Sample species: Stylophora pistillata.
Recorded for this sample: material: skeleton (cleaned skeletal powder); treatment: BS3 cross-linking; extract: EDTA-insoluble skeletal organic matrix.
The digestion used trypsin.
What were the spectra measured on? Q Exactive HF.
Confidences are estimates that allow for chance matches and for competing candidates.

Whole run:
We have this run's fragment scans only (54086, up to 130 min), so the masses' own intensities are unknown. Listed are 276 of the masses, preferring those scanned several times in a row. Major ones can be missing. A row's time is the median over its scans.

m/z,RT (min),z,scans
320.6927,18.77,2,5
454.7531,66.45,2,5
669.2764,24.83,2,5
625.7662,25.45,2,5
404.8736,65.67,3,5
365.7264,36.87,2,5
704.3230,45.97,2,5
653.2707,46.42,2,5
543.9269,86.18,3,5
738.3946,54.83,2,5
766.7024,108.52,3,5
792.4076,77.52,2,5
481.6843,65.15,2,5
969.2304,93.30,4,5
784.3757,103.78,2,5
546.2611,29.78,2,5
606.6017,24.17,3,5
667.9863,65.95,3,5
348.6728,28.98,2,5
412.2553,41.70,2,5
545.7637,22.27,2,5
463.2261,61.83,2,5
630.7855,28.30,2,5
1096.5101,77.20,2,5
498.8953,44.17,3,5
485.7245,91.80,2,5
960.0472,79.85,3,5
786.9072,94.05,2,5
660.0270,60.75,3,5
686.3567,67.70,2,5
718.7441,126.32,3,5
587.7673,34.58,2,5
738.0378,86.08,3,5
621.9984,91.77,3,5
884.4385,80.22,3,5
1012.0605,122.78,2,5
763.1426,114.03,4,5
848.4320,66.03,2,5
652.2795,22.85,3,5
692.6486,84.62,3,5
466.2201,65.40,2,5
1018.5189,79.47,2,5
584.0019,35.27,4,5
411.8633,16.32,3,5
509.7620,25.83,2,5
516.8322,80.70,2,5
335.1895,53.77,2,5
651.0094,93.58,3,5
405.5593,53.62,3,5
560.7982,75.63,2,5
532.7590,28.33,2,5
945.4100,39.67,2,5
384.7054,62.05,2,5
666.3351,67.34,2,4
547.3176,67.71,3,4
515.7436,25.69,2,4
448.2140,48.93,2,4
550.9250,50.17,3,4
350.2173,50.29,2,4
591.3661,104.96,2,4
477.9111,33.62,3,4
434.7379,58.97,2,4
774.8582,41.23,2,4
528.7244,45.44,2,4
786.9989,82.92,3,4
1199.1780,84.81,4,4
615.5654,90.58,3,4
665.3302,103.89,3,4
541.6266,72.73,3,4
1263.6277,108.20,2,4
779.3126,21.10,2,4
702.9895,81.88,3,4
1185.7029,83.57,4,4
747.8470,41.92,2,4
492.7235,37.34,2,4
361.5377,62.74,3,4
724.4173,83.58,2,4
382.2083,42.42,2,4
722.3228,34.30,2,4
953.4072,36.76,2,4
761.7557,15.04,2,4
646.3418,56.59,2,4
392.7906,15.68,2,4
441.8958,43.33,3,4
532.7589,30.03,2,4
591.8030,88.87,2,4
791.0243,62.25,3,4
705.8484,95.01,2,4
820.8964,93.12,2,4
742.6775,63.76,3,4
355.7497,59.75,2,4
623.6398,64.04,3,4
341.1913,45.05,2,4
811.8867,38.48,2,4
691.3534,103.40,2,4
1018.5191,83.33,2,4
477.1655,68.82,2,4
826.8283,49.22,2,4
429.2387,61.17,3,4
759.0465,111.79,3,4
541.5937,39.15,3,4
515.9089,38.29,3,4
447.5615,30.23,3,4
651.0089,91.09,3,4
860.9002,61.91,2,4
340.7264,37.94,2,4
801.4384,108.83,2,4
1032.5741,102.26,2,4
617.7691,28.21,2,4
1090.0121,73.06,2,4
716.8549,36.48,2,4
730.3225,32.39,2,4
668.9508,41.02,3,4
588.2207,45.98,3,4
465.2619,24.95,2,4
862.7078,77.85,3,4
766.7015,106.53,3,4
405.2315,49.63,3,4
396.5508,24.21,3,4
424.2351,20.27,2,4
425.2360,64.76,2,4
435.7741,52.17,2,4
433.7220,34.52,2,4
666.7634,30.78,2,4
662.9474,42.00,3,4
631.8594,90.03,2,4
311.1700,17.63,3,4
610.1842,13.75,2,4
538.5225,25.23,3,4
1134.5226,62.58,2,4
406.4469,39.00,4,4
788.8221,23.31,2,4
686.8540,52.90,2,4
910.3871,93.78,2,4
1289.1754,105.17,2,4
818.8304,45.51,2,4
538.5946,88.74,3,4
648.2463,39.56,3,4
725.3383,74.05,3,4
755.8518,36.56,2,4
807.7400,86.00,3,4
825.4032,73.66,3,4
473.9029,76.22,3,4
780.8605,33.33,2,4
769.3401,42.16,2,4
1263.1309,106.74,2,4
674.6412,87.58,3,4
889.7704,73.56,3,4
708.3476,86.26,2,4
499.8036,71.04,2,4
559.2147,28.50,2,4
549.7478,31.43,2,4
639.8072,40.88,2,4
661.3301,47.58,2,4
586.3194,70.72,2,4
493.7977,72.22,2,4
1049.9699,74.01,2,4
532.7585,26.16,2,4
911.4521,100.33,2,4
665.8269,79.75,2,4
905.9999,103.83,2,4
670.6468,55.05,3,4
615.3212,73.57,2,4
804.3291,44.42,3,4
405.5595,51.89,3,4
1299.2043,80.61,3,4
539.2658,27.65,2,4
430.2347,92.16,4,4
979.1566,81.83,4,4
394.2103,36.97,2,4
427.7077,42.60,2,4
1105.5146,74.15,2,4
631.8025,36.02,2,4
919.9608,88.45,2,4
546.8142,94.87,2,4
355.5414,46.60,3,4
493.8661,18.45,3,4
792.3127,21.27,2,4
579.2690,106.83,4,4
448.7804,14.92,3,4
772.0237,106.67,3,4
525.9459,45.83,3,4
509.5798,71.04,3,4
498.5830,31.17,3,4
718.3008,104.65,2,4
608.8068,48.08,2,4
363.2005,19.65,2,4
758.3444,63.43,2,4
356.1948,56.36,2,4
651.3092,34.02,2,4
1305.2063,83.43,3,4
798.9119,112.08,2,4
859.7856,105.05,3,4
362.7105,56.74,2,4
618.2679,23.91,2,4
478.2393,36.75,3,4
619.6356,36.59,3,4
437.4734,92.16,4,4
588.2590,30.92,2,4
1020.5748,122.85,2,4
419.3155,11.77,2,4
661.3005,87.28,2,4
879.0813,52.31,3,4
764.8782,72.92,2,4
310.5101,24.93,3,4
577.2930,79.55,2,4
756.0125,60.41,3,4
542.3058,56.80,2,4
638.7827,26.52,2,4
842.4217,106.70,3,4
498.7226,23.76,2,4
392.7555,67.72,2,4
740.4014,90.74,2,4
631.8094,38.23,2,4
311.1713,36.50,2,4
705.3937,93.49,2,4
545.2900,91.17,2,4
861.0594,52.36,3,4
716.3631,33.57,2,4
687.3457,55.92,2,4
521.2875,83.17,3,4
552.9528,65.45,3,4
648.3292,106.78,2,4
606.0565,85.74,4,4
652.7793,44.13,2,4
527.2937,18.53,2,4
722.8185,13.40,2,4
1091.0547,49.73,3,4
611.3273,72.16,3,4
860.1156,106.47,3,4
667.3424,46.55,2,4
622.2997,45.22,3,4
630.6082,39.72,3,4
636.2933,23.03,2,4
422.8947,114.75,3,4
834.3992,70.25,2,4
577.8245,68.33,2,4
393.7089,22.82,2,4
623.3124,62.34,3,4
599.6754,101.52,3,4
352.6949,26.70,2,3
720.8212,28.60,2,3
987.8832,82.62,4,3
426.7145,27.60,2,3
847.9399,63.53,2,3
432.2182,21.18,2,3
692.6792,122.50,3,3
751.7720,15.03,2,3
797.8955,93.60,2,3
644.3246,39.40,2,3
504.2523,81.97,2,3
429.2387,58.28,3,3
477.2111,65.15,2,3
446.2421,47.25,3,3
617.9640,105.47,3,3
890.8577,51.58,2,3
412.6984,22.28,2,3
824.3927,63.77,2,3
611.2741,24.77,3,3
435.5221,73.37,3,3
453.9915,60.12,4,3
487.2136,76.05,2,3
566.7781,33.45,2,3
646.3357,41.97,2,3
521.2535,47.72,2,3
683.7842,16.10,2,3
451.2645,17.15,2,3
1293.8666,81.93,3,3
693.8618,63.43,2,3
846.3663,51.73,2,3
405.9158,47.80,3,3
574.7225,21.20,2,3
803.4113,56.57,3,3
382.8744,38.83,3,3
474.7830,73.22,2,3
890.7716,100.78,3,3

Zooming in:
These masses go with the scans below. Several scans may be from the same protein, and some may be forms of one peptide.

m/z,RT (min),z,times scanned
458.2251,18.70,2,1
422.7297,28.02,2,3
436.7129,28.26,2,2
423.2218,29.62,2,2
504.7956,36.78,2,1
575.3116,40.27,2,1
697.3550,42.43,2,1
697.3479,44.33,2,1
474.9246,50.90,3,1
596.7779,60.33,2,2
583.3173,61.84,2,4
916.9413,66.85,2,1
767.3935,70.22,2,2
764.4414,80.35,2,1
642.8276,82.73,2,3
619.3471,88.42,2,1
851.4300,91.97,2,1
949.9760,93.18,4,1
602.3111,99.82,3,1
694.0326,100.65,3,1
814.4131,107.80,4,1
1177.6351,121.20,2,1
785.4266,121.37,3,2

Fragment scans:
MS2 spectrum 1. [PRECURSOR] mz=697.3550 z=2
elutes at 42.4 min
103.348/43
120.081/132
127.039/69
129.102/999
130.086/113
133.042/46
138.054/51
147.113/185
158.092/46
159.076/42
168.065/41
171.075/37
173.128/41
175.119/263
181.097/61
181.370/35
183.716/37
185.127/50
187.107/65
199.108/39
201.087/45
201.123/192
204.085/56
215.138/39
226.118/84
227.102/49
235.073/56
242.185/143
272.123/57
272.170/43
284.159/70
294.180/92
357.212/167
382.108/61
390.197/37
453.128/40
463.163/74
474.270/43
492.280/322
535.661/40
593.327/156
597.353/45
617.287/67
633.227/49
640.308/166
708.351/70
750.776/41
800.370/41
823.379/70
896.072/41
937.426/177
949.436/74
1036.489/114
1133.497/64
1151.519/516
Ion assignments: 120.081 imm(F), 129.102 y1-H2O, 130.086 y1-NH3, 147.113 y1, 181.097 int. TP-H2O, 199.108 int. TP, 242.185 b2, 294.180 y2, 357.212 b3, 474.270 y4-H2O, 492.280 y4, 593.327 y5, 640.308 y11(2+), 708.351 y6, 800.370 b7, 823.379 y7, 937.426 y8, 1036.489 y9, 1133.497 y10-H2O, 1151.519 y10
Top hit: LKDVNDDTPTFK at M+1 99%
From: Protocadherin Fat 4 (FAT4, A0A2B4T2G2)

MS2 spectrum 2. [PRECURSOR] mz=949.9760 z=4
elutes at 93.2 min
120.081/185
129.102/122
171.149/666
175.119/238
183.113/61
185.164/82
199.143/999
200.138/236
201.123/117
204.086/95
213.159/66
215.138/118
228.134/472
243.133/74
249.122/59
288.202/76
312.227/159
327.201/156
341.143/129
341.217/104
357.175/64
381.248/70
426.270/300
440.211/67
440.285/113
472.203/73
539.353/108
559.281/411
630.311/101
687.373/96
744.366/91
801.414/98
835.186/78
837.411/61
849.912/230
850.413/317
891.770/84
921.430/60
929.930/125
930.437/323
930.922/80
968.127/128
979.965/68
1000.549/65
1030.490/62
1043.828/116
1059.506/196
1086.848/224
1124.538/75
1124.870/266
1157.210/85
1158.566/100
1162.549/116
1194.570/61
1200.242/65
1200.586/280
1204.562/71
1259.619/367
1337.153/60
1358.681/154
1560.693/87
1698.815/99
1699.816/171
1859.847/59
Ion assignments: 120.081 imm(F), 171.149 a2, 175.119 y1, 183.113 int. TV-H2O, 185.164 int. VI-CO, 199.143 b2, 200.138 int. IN-CO, 201.123 int. TV, 213.159 int. VI, 215.138 int. IE-CO, 228.134 int. IN, 243.133 int. IE, 249.122 int. FT, 312.227 b3, 327.201 int. VIN, 341.143 int. PNE, 341.217 int. INI, 357.175 int. NIE, 426.270 b4, 440.211 int. PNEV, 440.285 int. VINI, 472.203 int. NIED, 539.353 b5, 559.281 y5, 630.311 y11(2+), 687.373 y6, 744.366 y13(2+), 801.414 y7, 849.912 y15(2+), 850.413 y15(2+) 13C, 929.930 y16(2+), 1043.828 y27(3+), 1059.506 y9, 1086.848 y28(3+), 1124.538 y29(3+), 1124.870 y29(3+) 13C, 1158.566 y10, 1162.549 y30(3+), 1200.242 y31(3+), 1259.619 y11, 1358.681 y12, 1698.815 y15, 1699.816 y15 13C
Top hit: VVINIEDINDNRPVFTVC[Carbamidomethyl]PNEVTVEENKPTGER 99%
From: Protocadherin Fat 4 (FAT4, A0A2B4T2G2)

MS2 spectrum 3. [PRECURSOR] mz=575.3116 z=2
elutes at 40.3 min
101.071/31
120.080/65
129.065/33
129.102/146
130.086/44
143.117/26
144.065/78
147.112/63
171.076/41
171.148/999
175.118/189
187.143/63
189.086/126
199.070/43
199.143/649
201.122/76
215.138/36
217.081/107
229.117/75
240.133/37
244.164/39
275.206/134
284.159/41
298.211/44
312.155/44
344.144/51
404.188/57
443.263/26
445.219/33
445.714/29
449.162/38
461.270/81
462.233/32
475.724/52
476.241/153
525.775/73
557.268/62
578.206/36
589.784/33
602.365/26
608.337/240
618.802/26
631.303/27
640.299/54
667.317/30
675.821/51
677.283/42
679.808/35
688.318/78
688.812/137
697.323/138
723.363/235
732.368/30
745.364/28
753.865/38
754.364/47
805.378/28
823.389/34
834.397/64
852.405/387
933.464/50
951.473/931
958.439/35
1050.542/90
Ion assignments: 120.080 imm(F), 129.102 y1-H2O, 130.086 y1-NH3, 147.112 y1, 171.148 a2, 199.143 b2, 201.122 int. VE-CO, 229.117 int. VE, 275.206 y2, 298.211 b3, 344.144 int. VED, 443.263 y4-H2O, 449.162 int. EDFG, 461.270 y4, 462.233 int. FGEK, 476.241 y8(2+), 525.775 y9(2+), 608.337 y5, 723.363 y6, 834.397 y7-H2O, 852.405 y7, 933.464 y8-H2O, 951.473 y8, 1050.542 y9
Top hit: VVVEDFGEKK 99%
From: Protocadherin Fat 4 (FAT4, A0A2B4T2G2)

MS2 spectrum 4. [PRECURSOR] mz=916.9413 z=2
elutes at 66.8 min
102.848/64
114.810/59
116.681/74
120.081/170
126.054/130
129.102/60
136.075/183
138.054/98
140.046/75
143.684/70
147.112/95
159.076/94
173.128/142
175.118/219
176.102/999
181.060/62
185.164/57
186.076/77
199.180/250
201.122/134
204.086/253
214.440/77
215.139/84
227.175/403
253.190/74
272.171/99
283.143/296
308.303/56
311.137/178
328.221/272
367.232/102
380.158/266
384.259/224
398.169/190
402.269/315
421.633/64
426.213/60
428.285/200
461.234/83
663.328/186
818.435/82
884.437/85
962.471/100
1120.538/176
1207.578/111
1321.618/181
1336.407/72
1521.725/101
Ion assignments: 120.081 imm(F), 129.102 y1-H2O, 136.075 imm(Y), 147.112 y1, 283.143 a2, 311.137 b2, 380.158 b3-H2O, 398.169 b3, 461.234 y4, 663.328 y6, 962.471 y9, 1120.538 y11, 1207.578 y12, 1321.618 y13, 1521.725 y15
Top hit: YFSINSGTGEITTANEK at M+1 99%
From: Protocadherin Fat 4 (FAT4, A0A2B4T2G2)

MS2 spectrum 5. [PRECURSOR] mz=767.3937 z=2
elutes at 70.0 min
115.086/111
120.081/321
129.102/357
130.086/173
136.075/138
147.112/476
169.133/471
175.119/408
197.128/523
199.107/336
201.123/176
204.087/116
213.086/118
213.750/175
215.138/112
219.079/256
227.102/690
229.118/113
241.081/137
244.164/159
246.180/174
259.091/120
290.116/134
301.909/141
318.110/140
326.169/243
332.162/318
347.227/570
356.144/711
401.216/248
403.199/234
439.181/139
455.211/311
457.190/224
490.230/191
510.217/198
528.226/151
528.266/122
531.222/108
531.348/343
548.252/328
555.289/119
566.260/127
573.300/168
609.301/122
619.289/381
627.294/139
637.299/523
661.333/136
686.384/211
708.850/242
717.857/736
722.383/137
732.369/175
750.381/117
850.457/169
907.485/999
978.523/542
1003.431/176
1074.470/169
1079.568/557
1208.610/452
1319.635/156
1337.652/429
Ion assignments: 120.081 imm(F), 129.102 y1-H2O, 130.086 y1-NH3, 147.112 y1, 169.133 a2, 197.128 b2, 199.107 int. PE-CO, 201.123 int. TV, 215.138 int. IT, 227.102 int. PE, 241.081 int. EE-H2O, 246.180 y2, 259.091 int. EE, 326.169 b3, 347.227 y3, 356.144 int. PEE, 455.211 b4, 457.190 int. PEET, 528.226 int. PEETA, 531.348 y5, 627.294 b6, 708.850 y14-H2O(2+), 717.857 y14(2+), 850.457 y8, 907.485 y9, 978.523 y10, 1003.431 b10, 1074.470 b11, 1079.568 y11, 1208.610 y12, 1319.635 y13-H2O, 1337.652 y13
Top hit: VPEETAGGFN[Deamidated]AITVK 95%
From: Protocadherin Fat 4 (FAT4, A0A2B4T2G2)

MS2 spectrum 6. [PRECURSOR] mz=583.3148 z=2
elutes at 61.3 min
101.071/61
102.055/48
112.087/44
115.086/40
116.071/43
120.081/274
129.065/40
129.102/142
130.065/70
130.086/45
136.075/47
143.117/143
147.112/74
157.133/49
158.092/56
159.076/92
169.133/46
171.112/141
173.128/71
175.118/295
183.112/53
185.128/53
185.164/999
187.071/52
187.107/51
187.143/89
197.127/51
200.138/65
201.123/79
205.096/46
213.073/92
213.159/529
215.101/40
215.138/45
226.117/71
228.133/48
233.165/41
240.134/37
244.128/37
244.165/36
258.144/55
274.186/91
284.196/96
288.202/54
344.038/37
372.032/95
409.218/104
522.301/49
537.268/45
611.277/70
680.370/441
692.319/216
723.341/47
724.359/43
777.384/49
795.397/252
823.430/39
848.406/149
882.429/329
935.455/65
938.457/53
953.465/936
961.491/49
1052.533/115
Ion assignments: 112.087 imm(R-NH3), 120.081 imm(F), 143.117 int. VA-CO, 158.092 y1-NH3, 159.076 int. AS, 171.112 int. VA, 175.118 y1, 185.164 a2, 187.143 int. TI-CO, 197.127 int. TI-H2O, 213.159 b2, 215.138 int. TI, 240.134 int. VAS-H2O, 258.144 int. VAS, 284.196 b3, 409.218 y3, 522.301 y4, 680.370 y6, 777.384 y7-H2O, 795.397 y7, 882.429 y8, 935.455 y9-H2O, 953.465 y9, 1052.533 y10
Top hit: IVASN[Deamidated]GTIFSR 99%
From: Protocadherin Fat 4 (FAT4, A0A2B4T2G2)

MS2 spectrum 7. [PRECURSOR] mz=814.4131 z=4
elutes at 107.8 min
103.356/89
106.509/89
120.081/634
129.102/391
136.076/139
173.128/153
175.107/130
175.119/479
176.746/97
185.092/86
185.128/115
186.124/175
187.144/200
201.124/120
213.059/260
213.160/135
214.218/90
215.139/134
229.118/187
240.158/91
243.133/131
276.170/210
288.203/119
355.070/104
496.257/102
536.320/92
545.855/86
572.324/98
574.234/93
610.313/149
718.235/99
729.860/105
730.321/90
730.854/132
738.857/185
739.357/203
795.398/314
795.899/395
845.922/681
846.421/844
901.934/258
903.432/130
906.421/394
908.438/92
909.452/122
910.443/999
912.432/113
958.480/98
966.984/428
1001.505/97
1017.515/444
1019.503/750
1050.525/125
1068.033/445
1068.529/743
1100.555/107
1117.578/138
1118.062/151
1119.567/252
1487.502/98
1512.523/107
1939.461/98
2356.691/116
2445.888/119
Ion assignments: 120.081 imm(F), 173.128 int. VT-CO, 175.119 y1, 186.124 b3-H2O(2+), 187.144 int. TL-CO, 201.124 int. VT, 213.160 int. LV, 215.139 int. TL, 229.118 int. ID, 243.133 int. LE, 276.170 b2, 288.203 y2, 536.320 y4, 610.313 b11(2+), 738.857 y12(2+), 739.357 y12(2+) 13C, 795.398 y13(2+), 795.899 y13(2+) 13C, 845.922 y14(2+), 846.421 y14(2+) 13C, 901.934 y15-NH3(2+), 906.421 b8, 908.438 y7, 910.443 y15(2+), 958.480 y16-NH3(2+), 966.984 y16(2+), 1017.515 y17(2+), 1019.503 b9, 1068.033 y18(2+), 1068.529 y18(2+) 13C, 1100.555 b10-H2O
Top hit: FKIDQ[Deamidated]DTGLVTTLETLEREGPENEFTIR at M+2 90%
From: Protocadherin Fat 4 (FAT4, A0A2B4T2G2)

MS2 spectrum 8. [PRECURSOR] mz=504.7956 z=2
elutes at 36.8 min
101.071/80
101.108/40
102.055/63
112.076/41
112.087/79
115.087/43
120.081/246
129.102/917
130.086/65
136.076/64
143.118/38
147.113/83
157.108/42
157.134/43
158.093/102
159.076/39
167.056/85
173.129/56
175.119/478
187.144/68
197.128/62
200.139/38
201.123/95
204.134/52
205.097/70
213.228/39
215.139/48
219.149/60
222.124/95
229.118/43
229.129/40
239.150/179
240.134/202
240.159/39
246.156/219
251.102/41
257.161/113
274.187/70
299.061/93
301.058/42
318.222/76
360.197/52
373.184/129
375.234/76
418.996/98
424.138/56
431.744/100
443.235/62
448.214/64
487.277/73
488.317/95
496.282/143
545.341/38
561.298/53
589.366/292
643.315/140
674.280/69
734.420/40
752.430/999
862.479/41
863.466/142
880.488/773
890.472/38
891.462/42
Ion assignments: 101.071 imm(Q), 101.108 a1, 112.087 imm(R-NH3), 136.076 imm(Y), 157.108 y1-H2O, 158.093 y1-NH3, 173.129 int. TV-CO, 175.119 y1, 187.144 int. TL-CO, 197.128 int. TL-H2O, 201.123 int. TV, 215.139 int. TL, 239.150 b2-H2O, 240.134 b2-NH3, 257.161 b2, 274.187 y2, 375.234 y3, 431.744 y7-H2O(2+), 488.317 y4, 496.282 parent-NH3(2+), 589.366 y5, 734.420 y6-H2O, 752.430 y6, 862.479 y7-H2O, 863.466 y7-NH3, 880.488 y7
Top hit: KQYTLTVR 99%
From: Protocadherin Fat 4 (FAT4, A0A2B4T2G2)

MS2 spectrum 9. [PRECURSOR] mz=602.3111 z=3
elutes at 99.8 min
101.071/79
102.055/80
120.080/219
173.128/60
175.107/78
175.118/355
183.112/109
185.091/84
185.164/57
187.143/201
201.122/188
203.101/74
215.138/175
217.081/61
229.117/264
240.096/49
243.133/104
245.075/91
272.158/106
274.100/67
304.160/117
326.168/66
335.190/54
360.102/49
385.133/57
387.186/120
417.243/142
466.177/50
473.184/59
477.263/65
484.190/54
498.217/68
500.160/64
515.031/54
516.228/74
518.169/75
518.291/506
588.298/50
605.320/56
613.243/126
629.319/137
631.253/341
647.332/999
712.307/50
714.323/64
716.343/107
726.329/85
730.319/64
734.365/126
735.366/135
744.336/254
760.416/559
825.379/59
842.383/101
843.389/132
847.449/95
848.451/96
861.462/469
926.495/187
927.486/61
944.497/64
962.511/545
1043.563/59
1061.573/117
Ion assignments: 102.055 imm(E), 175.107 int. TT-CO, 175.118 y1, 185.091 int. TT-H2O, 187.143 int. TL-CO, 201.122 a2, 203.101 int. TT, 215.138 int. TL, 217.081 int. DT, 229.117 b2, 243.133 int. LE, 245.075 int. DQ[Deamidated], 272.158 int. TGL, 274.100 int. DTG, 304.160 y2, 360.102 int. DQ[Deamidated]D, 387.186 int. DTGL, 417.243 y3, 473.184 b4, 518.291 y4, 613.243 b6-H2O, 629.319 y5-H2O, 631.253 b6, 647.332 y5, 716.343 a7, 726.329 b7-H2O, 744.336 b7, 760.416 y6, 861.462 y7, 944.497 y8-H2O, 962.511 y8, 1043.563 y9-H2O, 1061.573 y9
Top hit: IDQ[Deamidated]DTGLVTTLETLER 95%
From: Protocadherin Fat 4 (FAT4, A0A2B4T2G2)

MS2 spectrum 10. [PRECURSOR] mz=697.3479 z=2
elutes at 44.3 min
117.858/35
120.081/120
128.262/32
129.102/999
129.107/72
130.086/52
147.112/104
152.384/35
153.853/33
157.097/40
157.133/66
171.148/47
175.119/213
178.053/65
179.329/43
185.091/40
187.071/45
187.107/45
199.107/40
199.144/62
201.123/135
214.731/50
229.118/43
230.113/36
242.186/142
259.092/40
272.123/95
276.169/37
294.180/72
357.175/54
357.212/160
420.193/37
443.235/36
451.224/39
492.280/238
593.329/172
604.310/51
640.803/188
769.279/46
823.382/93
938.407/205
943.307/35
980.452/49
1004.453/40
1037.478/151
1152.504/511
Ion assignments: 120.081 imm(F), 129.102 y1-H2O, 130.086 y1-NH3, 147.112 y1, 199.107 int. TP, 242.186 b2, 276.169 y2-H2O, 294.180 y2, 357.212 b3, 492.280 y4, 593.329 y5, 640.803 y11(2+), 823.382 y7, 938.407 y8, 1037.478 y9, 1152.504 y10
Top hit: LKDVN[Deamidated]DDTPTFK 99%
From: Protocadherin Fat 4 (FAT4, A0A2B4T2G2)

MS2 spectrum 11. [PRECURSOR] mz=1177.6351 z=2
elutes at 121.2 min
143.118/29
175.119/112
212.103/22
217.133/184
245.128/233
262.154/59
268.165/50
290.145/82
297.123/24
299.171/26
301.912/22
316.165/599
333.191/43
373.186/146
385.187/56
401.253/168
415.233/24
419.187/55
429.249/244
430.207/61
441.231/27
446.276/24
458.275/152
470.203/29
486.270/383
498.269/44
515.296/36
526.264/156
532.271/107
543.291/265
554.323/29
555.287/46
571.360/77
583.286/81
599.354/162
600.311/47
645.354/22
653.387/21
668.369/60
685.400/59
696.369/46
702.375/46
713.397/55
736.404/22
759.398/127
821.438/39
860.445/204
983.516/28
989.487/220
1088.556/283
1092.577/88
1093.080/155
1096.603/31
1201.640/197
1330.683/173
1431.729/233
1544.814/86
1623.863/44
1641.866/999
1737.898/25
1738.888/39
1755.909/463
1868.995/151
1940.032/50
Ion assignments: no assignments
Top hit: no reliable match

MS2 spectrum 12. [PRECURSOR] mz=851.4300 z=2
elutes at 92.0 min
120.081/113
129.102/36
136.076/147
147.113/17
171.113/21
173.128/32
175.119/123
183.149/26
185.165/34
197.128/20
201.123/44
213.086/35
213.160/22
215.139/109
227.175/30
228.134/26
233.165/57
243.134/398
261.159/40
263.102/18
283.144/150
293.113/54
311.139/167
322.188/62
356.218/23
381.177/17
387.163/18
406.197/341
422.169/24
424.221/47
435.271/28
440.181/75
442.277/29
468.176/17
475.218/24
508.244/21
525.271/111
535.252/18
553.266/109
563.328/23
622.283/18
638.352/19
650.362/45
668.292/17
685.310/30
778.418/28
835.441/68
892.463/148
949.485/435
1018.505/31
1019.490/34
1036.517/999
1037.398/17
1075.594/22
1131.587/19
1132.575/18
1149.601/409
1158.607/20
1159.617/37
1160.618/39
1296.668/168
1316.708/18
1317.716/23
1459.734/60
Ion assignments: 120.081 imm(F), 136.076 imm(Y), 173.128 int. IS-CO, 175.119 y1, 201.123 int. IS, 215.139 a2, 233.165 int. FI-CO, 243.134 b2, 261.159 int. FI, 283.144 int. YF-CO, 293.113 int. EY, 311.139 int. YF, 322.188 y2, 406.197 b3, 422.169 int. EYF-H2O, 424.221 int. YFI, 435.271 y3, 440.181 int. EYF, 525.271 a4, 535.252 b4-H2O, 553.266 b4, 563.328 y4, 650.362 y5, 778.418 y6, 835.441 y7, 892.463 y8, 949.485 y9, 1018.505 y10-H2O, 1019.490 y10-NH3, 1036.517 y10, 1131.587 y11-H2O, 1132.575 y11-NH3, 1149.601 y11, 1296.668 y12, 1459.734 y13
Top hit: LEYFISGGGQSQLFR 99%
From: Protocadherin Fat 4 (FAT4, A0A2B4T2G2)

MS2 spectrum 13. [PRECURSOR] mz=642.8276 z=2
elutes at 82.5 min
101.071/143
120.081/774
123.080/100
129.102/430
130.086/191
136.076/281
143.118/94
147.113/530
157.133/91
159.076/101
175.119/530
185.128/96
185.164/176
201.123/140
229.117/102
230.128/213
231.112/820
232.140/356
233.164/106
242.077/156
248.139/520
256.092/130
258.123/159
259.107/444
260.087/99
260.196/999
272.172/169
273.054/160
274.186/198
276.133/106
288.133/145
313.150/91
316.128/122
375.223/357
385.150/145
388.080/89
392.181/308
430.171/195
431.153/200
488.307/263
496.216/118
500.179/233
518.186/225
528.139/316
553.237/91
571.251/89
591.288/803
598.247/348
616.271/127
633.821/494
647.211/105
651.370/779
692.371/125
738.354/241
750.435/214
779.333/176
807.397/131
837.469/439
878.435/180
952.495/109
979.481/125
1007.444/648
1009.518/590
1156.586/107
Ion assignments: 101.071 a1, 120.081 imm(F), 129.102 y1-H2O, 130.086 y1-NH3, 136.076 imm(Y), 147.113 y1, 201.123 int. LD-CO, 229.117 int. LD, 242.077 int. GDS-H2O, 248.139 a2, 258.123 b2-H2O, 259.107 b2-NH3, 260.087 int. GDS, 260.196 y2, 276.133 b2, 316.128 b3-NH3, 375.223 y3, 392.181 int. YLD, 430.171 b4-H2O, 431.153 b4-NH3, 488.307 y4, 518.186 b5-NH3, 616.271 b6-H2O, 633.821 parent-H2O(2+), 651.370 y5, 750.435 y6, 779.333 b7-H2O, 837.469 y7, 952.495 y8, 1007.444 b9-H2O, 1009.518 y9, 1156.586 y10
Top hit: QFGDSVYLDIK 99%
From: Protocadherin Fat 4 (FAT4, A0A2B4T2G2)

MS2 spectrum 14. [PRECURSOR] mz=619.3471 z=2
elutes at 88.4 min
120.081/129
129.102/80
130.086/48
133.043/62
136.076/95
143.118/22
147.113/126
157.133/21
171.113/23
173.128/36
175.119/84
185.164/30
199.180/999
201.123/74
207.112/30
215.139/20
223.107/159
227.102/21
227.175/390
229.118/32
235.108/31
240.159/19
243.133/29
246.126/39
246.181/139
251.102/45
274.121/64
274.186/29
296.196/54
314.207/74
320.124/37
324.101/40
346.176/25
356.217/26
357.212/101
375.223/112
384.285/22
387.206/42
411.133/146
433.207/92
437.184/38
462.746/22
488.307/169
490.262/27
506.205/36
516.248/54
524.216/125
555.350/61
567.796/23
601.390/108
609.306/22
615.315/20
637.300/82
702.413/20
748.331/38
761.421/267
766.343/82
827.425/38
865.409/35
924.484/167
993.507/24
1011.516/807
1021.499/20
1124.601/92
Ion assignments: 129.102 y1-H2O, 130.086 y1-NH3, 133.043 imm(C(cam)), 136.076 imm(Y), 147.113 y1, 173.128 int. LS-CO, 199.180 a2, 201.123 int. LS, 215.139 int. IE-CO, 223.107 int. SY-CO, 227.175 b2, 229.118 int. EV, 243.133 int. IE, 246.126 int. C[Carbamidomethyl]I-CO, 246.181 y2, 251.102 int. SY, 274.121 int. C[Carbamidomethyl]I, 296.196 b3-H2O, 314.207 b3, 324.101 int. YC[Carbamidomethyl], 356.217 int. IIE, 357.212 y3-H2O, 375.223 y3, 387.206 int. C[Carbamidomethyl]II, 411.133 int. SYC[Carbamidomethyl], 437.184 int. YC[Carbamidomethyl]I, 462.746 y7(2+), 488.307 y4, 516.248 int. C[Carbamidomethyl]IIE, 524.216 int. LSYC[Carbamidomethyl], 601.390 y5, 609.306 a5, 637.300 b5, 761.421 y6, 924.484 y7, 993.507 y8-H2O, 1011.516 y8, 1124.601 y9
Top hit: LLSYC[Carbamidomethyl]IIEVK 99%
From: Protocadherin Fat 4 (FAT4, A0A2B4T2G2)

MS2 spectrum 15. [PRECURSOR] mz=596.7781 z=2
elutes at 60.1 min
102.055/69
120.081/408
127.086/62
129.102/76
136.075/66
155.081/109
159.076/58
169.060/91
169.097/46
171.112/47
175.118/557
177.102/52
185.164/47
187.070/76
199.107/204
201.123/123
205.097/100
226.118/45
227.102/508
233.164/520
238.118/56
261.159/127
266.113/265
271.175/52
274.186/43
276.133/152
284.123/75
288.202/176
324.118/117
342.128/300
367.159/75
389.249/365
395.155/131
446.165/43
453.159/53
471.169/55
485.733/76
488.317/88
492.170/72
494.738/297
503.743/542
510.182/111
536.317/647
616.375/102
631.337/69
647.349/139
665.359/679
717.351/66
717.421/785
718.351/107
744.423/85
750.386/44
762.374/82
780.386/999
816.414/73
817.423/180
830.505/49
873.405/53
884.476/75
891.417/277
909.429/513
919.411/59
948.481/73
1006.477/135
Ion assignments: 102.055 a1, 120.081 imm(F), 127.086 int. GP-CO, 155.081 int. GP, 159.076 a2, 169.060 b2-H2O, 175.118 y1, 187.070 b2, 199.107 int. PE-CO, 227.102 int. PE, 266.113 b3-H2O, 271.175 y2-NH3, 284.123 b3, 288.202 y2, 324.118 int. PEN[Deamidated]-H2O, 342.128 int. PEN[Deamidated], 389.249 y3, 395.155 b4-H2O, 471.169 int. PEN[Deamidated]E, 494.738 y8-H2O(2+), 503.743 y8(2+), 510.182 b5-H2O, 536.317 y4, 647.349 y5-H2O, 665.359 y5, 762.374 y6-H2O, 780.386 y6, 891.417 y7-H2O, 909.429 y7, 1006.477 y8
Top hit: EGPEN[Deamidated]EFTIR 99%
From: Protocadherin Fat 4 (FAT4, A0A2B4T2G2)

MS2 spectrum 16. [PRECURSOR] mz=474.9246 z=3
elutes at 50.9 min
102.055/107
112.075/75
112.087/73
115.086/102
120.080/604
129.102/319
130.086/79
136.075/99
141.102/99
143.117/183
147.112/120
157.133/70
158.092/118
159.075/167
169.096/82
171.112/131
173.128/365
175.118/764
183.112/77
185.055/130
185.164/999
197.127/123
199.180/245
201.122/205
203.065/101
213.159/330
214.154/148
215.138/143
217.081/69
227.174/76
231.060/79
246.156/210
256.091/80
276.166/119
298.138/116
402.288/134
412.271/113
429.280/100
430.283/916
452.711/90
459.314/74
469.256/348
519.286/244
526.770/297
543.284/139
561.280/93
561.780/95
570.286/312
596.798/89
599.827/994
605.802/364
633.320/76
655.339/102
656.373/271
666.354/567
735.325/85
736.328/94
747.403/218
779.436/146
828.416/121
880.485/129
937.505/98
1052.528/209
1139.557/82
Compared with scan 6, this peptide measures about 257.14 Da heavier. Shared peaks include that scan's b2. Shifted by that mass: that scan's y3 to 666.354 (y5 here), y4 to 779.436 (y6 here), y6 to 937.505 (y8 here), y7 to 1052.528 (y9 here), y8 to 1139.557 (y10 here).
Ion assignments: 102.055 imm(E), 112.087 imm(R-NH3), 120.080 imm(F), 129.102 y1-H2O, 130.086 y1-NH3, 143.117 int. VA-CO, 147.112 y1, 159.075 int. AS, 171.112 int. VA, 185.055 int. SN[Deamidated]-H2O, 185.164 a2, 197.127 int. TI-H2O, 203.065 int. SN[Deamidated], 213.159 b2, 215.138 int. TI, 469.256 y8(2+), 519.286 y4, 526.770 y9(2+), 561.280 y10-H2O(2+), 561.780 y10-H2O(2+) 13C, 570.286 y10(2+), 596.798 y11-H2O(2+), 605.802 y11(2+), 655.339 y12(2+), 666.354 y5, 779.436 y6, 880.485 y7, 937.505 y8, 1052.528 y9, 1139.557 y10
Top hit: IVASN[Deamidated]GTIFSREK 99%
From: Protocadherin Fat 4 (FAT4, A0A2B4T2G2)

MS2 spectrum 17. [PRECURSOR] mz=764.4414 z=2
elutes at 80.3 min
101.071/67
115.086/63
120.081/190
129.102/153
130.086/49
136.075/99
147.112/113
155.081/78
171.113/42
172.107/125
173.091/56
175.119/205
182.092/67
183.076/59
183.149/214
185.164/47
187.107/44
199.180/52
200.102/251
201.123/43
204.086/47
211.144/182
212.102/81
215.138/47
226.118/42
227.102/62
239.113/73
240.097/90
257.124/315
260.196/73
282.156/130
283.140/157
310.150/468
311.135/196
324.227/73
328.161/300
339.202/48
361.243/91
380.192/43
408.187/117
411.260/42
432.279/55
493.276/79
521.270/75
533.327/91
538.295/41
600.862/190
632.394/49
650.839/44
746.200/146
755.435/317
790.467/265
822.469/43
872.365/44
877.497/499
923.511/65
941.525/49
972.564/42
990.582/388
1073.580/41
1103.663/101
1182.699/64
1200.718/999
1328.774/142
Ion assignments: 101.071 a1, 129.102 y1-H2O, 130.086 y1-NH3, 147.112 y1, 155.081 int. TA-H2O, 172.107 a2, 173.091 int. TA, 182.092 b2-H2O, 183.076 b2-NH3, 183.149 int. PL-CO, 200.102 b2, 201.123 int. LS, 211.144 int. PL, 215.138 int. TI, 226.118 int. GAP, 239.113 b3-H2O, 240.097 b3-NH3, 257.124 b3, 260.196 y2, 310.150 b4-H2O, 311.135 b4-NH3, 324.227 int. PLL, 328.161 b4, 339.202 int. GAPL, 361.243 y3, 408.187 b5-NH3, 411.260 int. PLLS, 432.279 y4, 521.270 b6-NH3, 533.327 y5, 538.295 b6, 600.862 y12(2+), 632.394 y6, 755.435 parent-H2O(2+), 790.467 y8, 877.497 y9, 972.564 y10-H2O, 990.582 y10, 1103.663 y11, 1182.699 y12-H2O, 1200.718 y12, 1328.774 y14
Top hit: QAGAPLLSGTVTATIK 99%
From: Protocadherin Fat 4 (FAT4, A0A2B4T2G2)

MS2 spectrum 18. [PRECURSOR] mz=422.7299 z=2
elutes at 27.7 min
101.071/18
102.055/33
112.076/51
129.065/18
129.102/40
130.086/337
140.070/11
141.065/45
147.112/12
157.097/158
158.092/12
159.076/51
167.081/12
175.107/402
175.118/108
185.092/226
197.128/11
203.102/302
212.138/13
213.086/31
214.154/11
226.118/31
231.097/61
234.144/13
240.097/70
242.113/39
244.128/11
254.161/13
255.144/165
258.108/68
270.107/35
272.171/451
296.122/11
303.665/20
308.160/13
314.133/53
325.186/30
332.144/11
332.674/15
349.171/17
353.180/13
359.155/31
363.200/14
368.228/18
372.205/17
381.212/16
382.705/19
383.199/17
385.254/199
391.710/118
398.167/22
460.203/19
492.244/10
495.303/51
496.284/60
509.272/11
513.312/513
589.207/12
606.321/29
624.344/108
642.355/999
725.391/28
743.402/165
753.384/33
Ion assignments: 101.071 imm(Q), 102.055 imm(E), 158.092 y1-NH3, 175.107 a2, 175.118 y1, 185.092 b2-H2O, 203.102 b2, 213.086 int. TE-H2O, 231.097 int. TE, 240.097 int. EQ-H2O, 254.161 y2-H2O, 255.144 y2-NH3, 258.108 int. EQ, 272.171 y2, 314.133 b3-H2O, 332.144 b3, 359.155 int. TEQ, 363.200 y6-H2O(2+), 368.228 y3-NH3, 372.205 y6(2+), 385.254 y3, 460.203 b4, 495.303 y4-H2O, 496.284 y4-NH3, 513.312 y4, 624.344 y5-H2O, 642.355 y5, 725.391 y6-H2O, 743.402 y6
Top hit: TTEQIPR 99%
From: Protocadherin Fat 4 (FAT4, A0A2B4T2G2)

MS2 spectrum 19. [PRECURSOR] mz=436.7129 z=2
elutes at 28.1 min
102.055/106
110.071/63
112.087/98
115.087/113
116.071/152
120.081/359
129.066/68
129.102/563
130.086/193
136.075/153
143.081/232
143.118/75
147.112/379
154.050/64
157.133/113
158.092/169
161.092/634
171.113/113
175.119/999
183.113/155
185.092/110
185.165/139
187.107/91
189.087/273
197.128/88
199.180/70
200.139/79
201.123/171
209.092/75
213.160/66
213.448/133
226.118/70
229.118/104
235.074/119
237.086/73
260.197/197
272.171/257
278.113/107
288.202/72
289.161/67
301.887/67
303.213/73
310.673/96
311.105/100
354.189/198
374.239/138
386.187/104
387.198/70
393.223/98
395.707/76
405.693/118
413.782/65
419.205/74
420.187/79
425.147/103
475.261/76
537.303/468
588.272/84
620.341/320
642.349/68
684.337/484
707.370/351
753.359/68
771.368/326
Ion assignments: 129.102 y1-H2O, 130.086 y1-NH3, 136.075 imm(Y), 147.112 y1, 161.092 a2, 189.087 b2, 260.197 y2, 354.189 y6-CH4SO(2+), 374.239 y3, 386.187 y6(2+), 425.147 int. M[Oxidation]YN, 537.303 y4, 620.341 y5-CH4SO, 684.337 y5, 707.370 y6-CH4SO, 753.359 y6-H2O, 771.368 y6
Top hit: TSM[Oxidation]YNLK 99%
From: Protocadherin Fat 4 (FAT4, A0A2B4T2G2)

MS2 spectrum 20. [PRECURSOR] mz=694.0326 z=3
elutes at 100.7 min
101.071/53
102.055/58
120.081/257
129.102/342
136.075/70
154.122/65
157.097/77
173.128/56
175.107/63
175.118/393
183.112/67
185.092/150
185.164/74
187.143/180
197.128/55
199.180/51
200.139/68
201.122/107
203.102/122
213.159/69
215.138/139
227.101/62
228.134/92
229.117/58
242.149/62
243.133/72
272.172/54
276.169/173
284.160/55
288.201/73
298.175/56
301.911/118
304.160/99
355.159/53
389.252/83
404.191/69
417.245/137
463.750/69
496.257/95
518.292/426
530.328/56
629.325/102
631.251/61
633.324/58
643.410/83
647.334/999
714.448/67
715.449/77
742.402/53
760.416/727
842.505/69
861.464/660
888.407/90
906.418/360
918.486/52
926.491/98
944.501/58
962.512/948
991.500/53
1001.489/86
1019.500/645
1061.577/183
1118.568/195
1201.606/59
Compared with scan 9, the neutral mass is about 275.16 Da heavier. Recurring here: that scan's y2, y3, y4, y5, y6, y7, y8 and y9. Shifted by that mass: that scan's b6 to 906.418 (b8 here), b7 to 1019.500 (b9 here).
Ion assignments: 102.055 imm(E), 120.081 imm(F), 173.128 int. VT-CO, 175.107 int. TT-CO, 175.118 y1, 183.112 int. VT-H2O, 185.092 int. TT-H2O, 185.164 int. LV-CO, 187.143 int. TL-CO, 197.128 int. TL-H2O, 201.122 int. VT, 203.102 int. TT, 213.159 int. LV, 215.138 int. TL, 229.117 int. ID, 243.133 int. LE, 276.169 b2, 304.160 y2, 389.252 b3, 417.245 y3, 518.292 y4, 629.325 y5-H2O, 633.324 b5, 647.334 y5, 742.402 y6-H2O, 760.416 y6, 861.464 y7, 888.407 b8-H2O, 906.418 b8, 944.501 y8-H2O, 962.512 y8, 991.500 a9, 1001.489 b9-H2O, 1019.500 b9, 1061.577 y9, 1118.568 b10, 1201.606 b11-H2O
Top hit: FKIDQ[Deamidated]DTGLVTTLETLER 95%
From: Protocadherin Fat 4 (FAT4, A0A2B4T2G2)

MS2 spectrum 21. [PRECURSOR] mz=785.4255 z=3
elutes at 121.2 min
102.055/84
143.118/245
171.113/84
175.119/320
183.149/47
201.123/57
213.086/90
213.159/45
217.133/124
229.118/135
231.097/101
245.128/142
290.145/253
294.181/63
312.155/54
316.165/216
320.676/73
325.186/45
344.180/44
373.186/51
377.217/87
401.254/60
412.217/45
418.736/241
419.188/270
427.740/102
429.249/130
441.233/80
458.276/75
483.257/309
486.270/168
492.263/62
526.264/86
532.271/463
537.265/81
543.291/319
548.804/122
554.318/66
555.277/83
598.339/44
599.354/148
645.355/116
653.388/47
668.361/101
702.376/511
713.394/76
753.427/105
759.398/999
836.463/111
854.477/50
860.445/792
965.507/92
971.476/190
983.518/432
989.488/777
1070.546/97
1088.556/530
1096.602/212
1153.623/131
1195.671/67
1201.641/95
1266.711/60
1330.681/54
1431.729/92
Ion assignments: no assignments
Top hit: no confident match

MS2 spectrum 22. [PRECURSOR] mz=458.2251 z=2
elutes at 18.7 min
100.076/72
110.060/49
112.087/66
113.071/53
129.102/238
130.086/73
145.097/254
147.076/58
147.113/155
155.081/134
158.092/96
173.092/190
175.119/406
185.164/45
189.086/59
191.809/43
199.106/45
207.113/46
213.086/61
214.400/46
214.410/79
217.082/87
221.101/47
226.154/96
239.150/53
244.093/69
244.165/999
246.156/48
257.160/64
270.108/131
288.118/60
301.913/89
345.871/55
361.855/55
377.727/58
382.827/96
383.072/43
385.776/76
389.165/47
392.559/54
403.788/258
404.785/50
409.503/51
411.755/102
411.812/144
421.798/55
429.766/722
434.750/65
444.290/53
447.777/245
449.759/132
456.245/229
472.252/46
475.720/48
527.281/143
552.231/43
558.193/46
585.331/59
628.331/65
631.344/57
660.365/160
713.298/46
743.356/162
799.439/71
Ion assignments: 129.102 y1-H2O, 130.086 y1-NH3, 145.097 a2, 147.113 y1, 155.081 b2-H2O, 173.092 b2, 226.154 y2-H2O, 244.165 y2, 270.108 b3-H2O, 288.118 b3, 389.165 b4, 456.245 y4, 527.281 y5, 628.331 y6, 743.356 y7
Top hit: ATDTAPN[Deamidated]PK 98%
From: Protocadherin Fat 4 (FAT4, A0A2B4T2G2)

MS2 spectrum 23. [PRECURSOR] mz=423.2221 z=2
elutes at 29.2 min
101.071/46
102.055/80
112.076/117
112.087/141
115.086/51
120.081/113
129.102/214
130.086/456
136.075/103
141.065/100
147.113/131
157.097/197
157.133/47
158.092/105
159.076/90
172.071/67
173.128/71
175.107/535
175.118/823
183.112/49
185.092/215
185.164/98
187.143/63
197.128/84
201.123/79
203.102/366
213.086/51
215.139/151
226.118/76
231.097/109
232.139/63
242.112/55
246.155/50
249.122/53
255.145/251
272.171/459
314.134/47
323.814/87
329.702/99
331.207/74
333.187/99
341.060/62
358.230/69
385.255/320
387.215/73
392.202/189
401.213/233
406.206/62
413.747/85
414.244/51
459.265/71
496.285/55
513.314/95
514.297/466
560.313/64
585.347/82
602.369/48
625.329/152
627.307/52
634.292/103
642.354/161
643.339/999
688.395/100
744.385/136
Compared with scan 18, the neutral mass is about 0.98 Da heavier. Shared peaks include scan 18's b2, y1, y2 and y3. Moved by the same mass: that scan's y4 to 514.297, y5 to 643.339, y6 to 744.385.
Ion assignments: 102.055 imm(E), 112.087 imm(R-NH3), 158.092 y1-NH3, 175.107 a2, 175.118 y1, 185.092 b2-H2O, 203.102 b2, 213.086 int. TE-H2O, 231.097 int. TE, 255.145 y2-NH3, 272.171 y2, 314.134 b3-H2O, 385.255 y3, 496.285 y4-H2O, 514.297 y4, 625.329 y5-H2O, 643.339 y5, 744.385 y6
Top hit: TTEQ[Deamidated]IPR 99%
From: Protocadherin Fat 4 (FAT4, A0A2B4T2G2)

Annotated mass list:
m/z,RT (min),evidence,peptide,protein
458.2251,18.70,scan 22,ATDTAPN[Deamidated]PK,FAT4
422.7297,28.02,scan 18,TTEQIPR,FAT4
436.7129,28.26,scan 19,TSM[Oxidation]YNLK,FAT4
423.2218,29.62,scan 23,TTEQ[Deamidated]IPR,FAT4
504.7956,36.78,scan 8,KQYTLTVR,FAT4
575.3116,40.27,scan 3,VVVEDFGEKK,FAT4
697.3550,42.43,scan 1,LKDVNDDTPTFK at M+1,FAT4
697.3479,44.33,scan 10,LKDVN[Deamidated]DDTPTFK,FAT4
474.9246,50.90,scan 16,IVASN[Deamidated]GTIFSREK,FAT4
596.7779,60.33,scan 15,EGPEN[Deamidated]EFTIR,FAT4
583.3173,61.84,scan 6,IVASN[Deamidated]GTIFSR,FAT4
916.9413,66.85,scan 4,YFSINSGTGEITTANEK at M+1,FAT4
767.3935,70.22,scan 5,VPEETAGGFN[Deamidated]AITVK,FAT4
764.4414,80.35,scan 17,QAGAPLLSGTVTATIK,FAT4
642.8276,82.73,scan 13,QFGDSVYLDIK,FAT4
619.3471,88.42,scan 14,LLSYC[Carbamidomethyl]IIEVK,FAT4
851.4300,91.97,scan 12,LEYFISGGGQSQLFR,FAT4
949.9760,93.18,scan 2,VVINIEDINDNRPVFTVC[Carbamidomethyl]PNEVTVEENKPTGER,FAT4
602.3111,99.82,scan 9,IDQ[Deamidated]DTGLVTTLETLER,FAT4
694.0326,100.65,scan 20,FKIDQ[Deamidated]DTGLVTTLETLER,FAT4
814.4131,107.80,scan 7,FKIDQ[Deamidated]DTGLVTTLETLEREGPENEFTIR at M+2,FAT4
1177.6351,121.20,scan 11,unlabelled,-
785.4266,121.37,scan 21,unlabelled,-

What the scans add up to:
- Scans 1, 2, 3, 4, 5, 6, 7, 8, 9, 10, 12, 13, 14, 15, 16, 17, 18, 19, 20, 22 and 23: 19 peptides of Protocadherin Fat 4 (FAT4, A0A2B4T2G2). These scans cover residues 1888-1898, 1970-1976, 1979-1985, 2084-2093, 2178-2194, 2200-2232, 2303-2312, 2523-2534, 2542-2556, 2580-2592, 2670-2684, 2789-2805, 2892-2919 and 2926-2941 of its 4500 residues.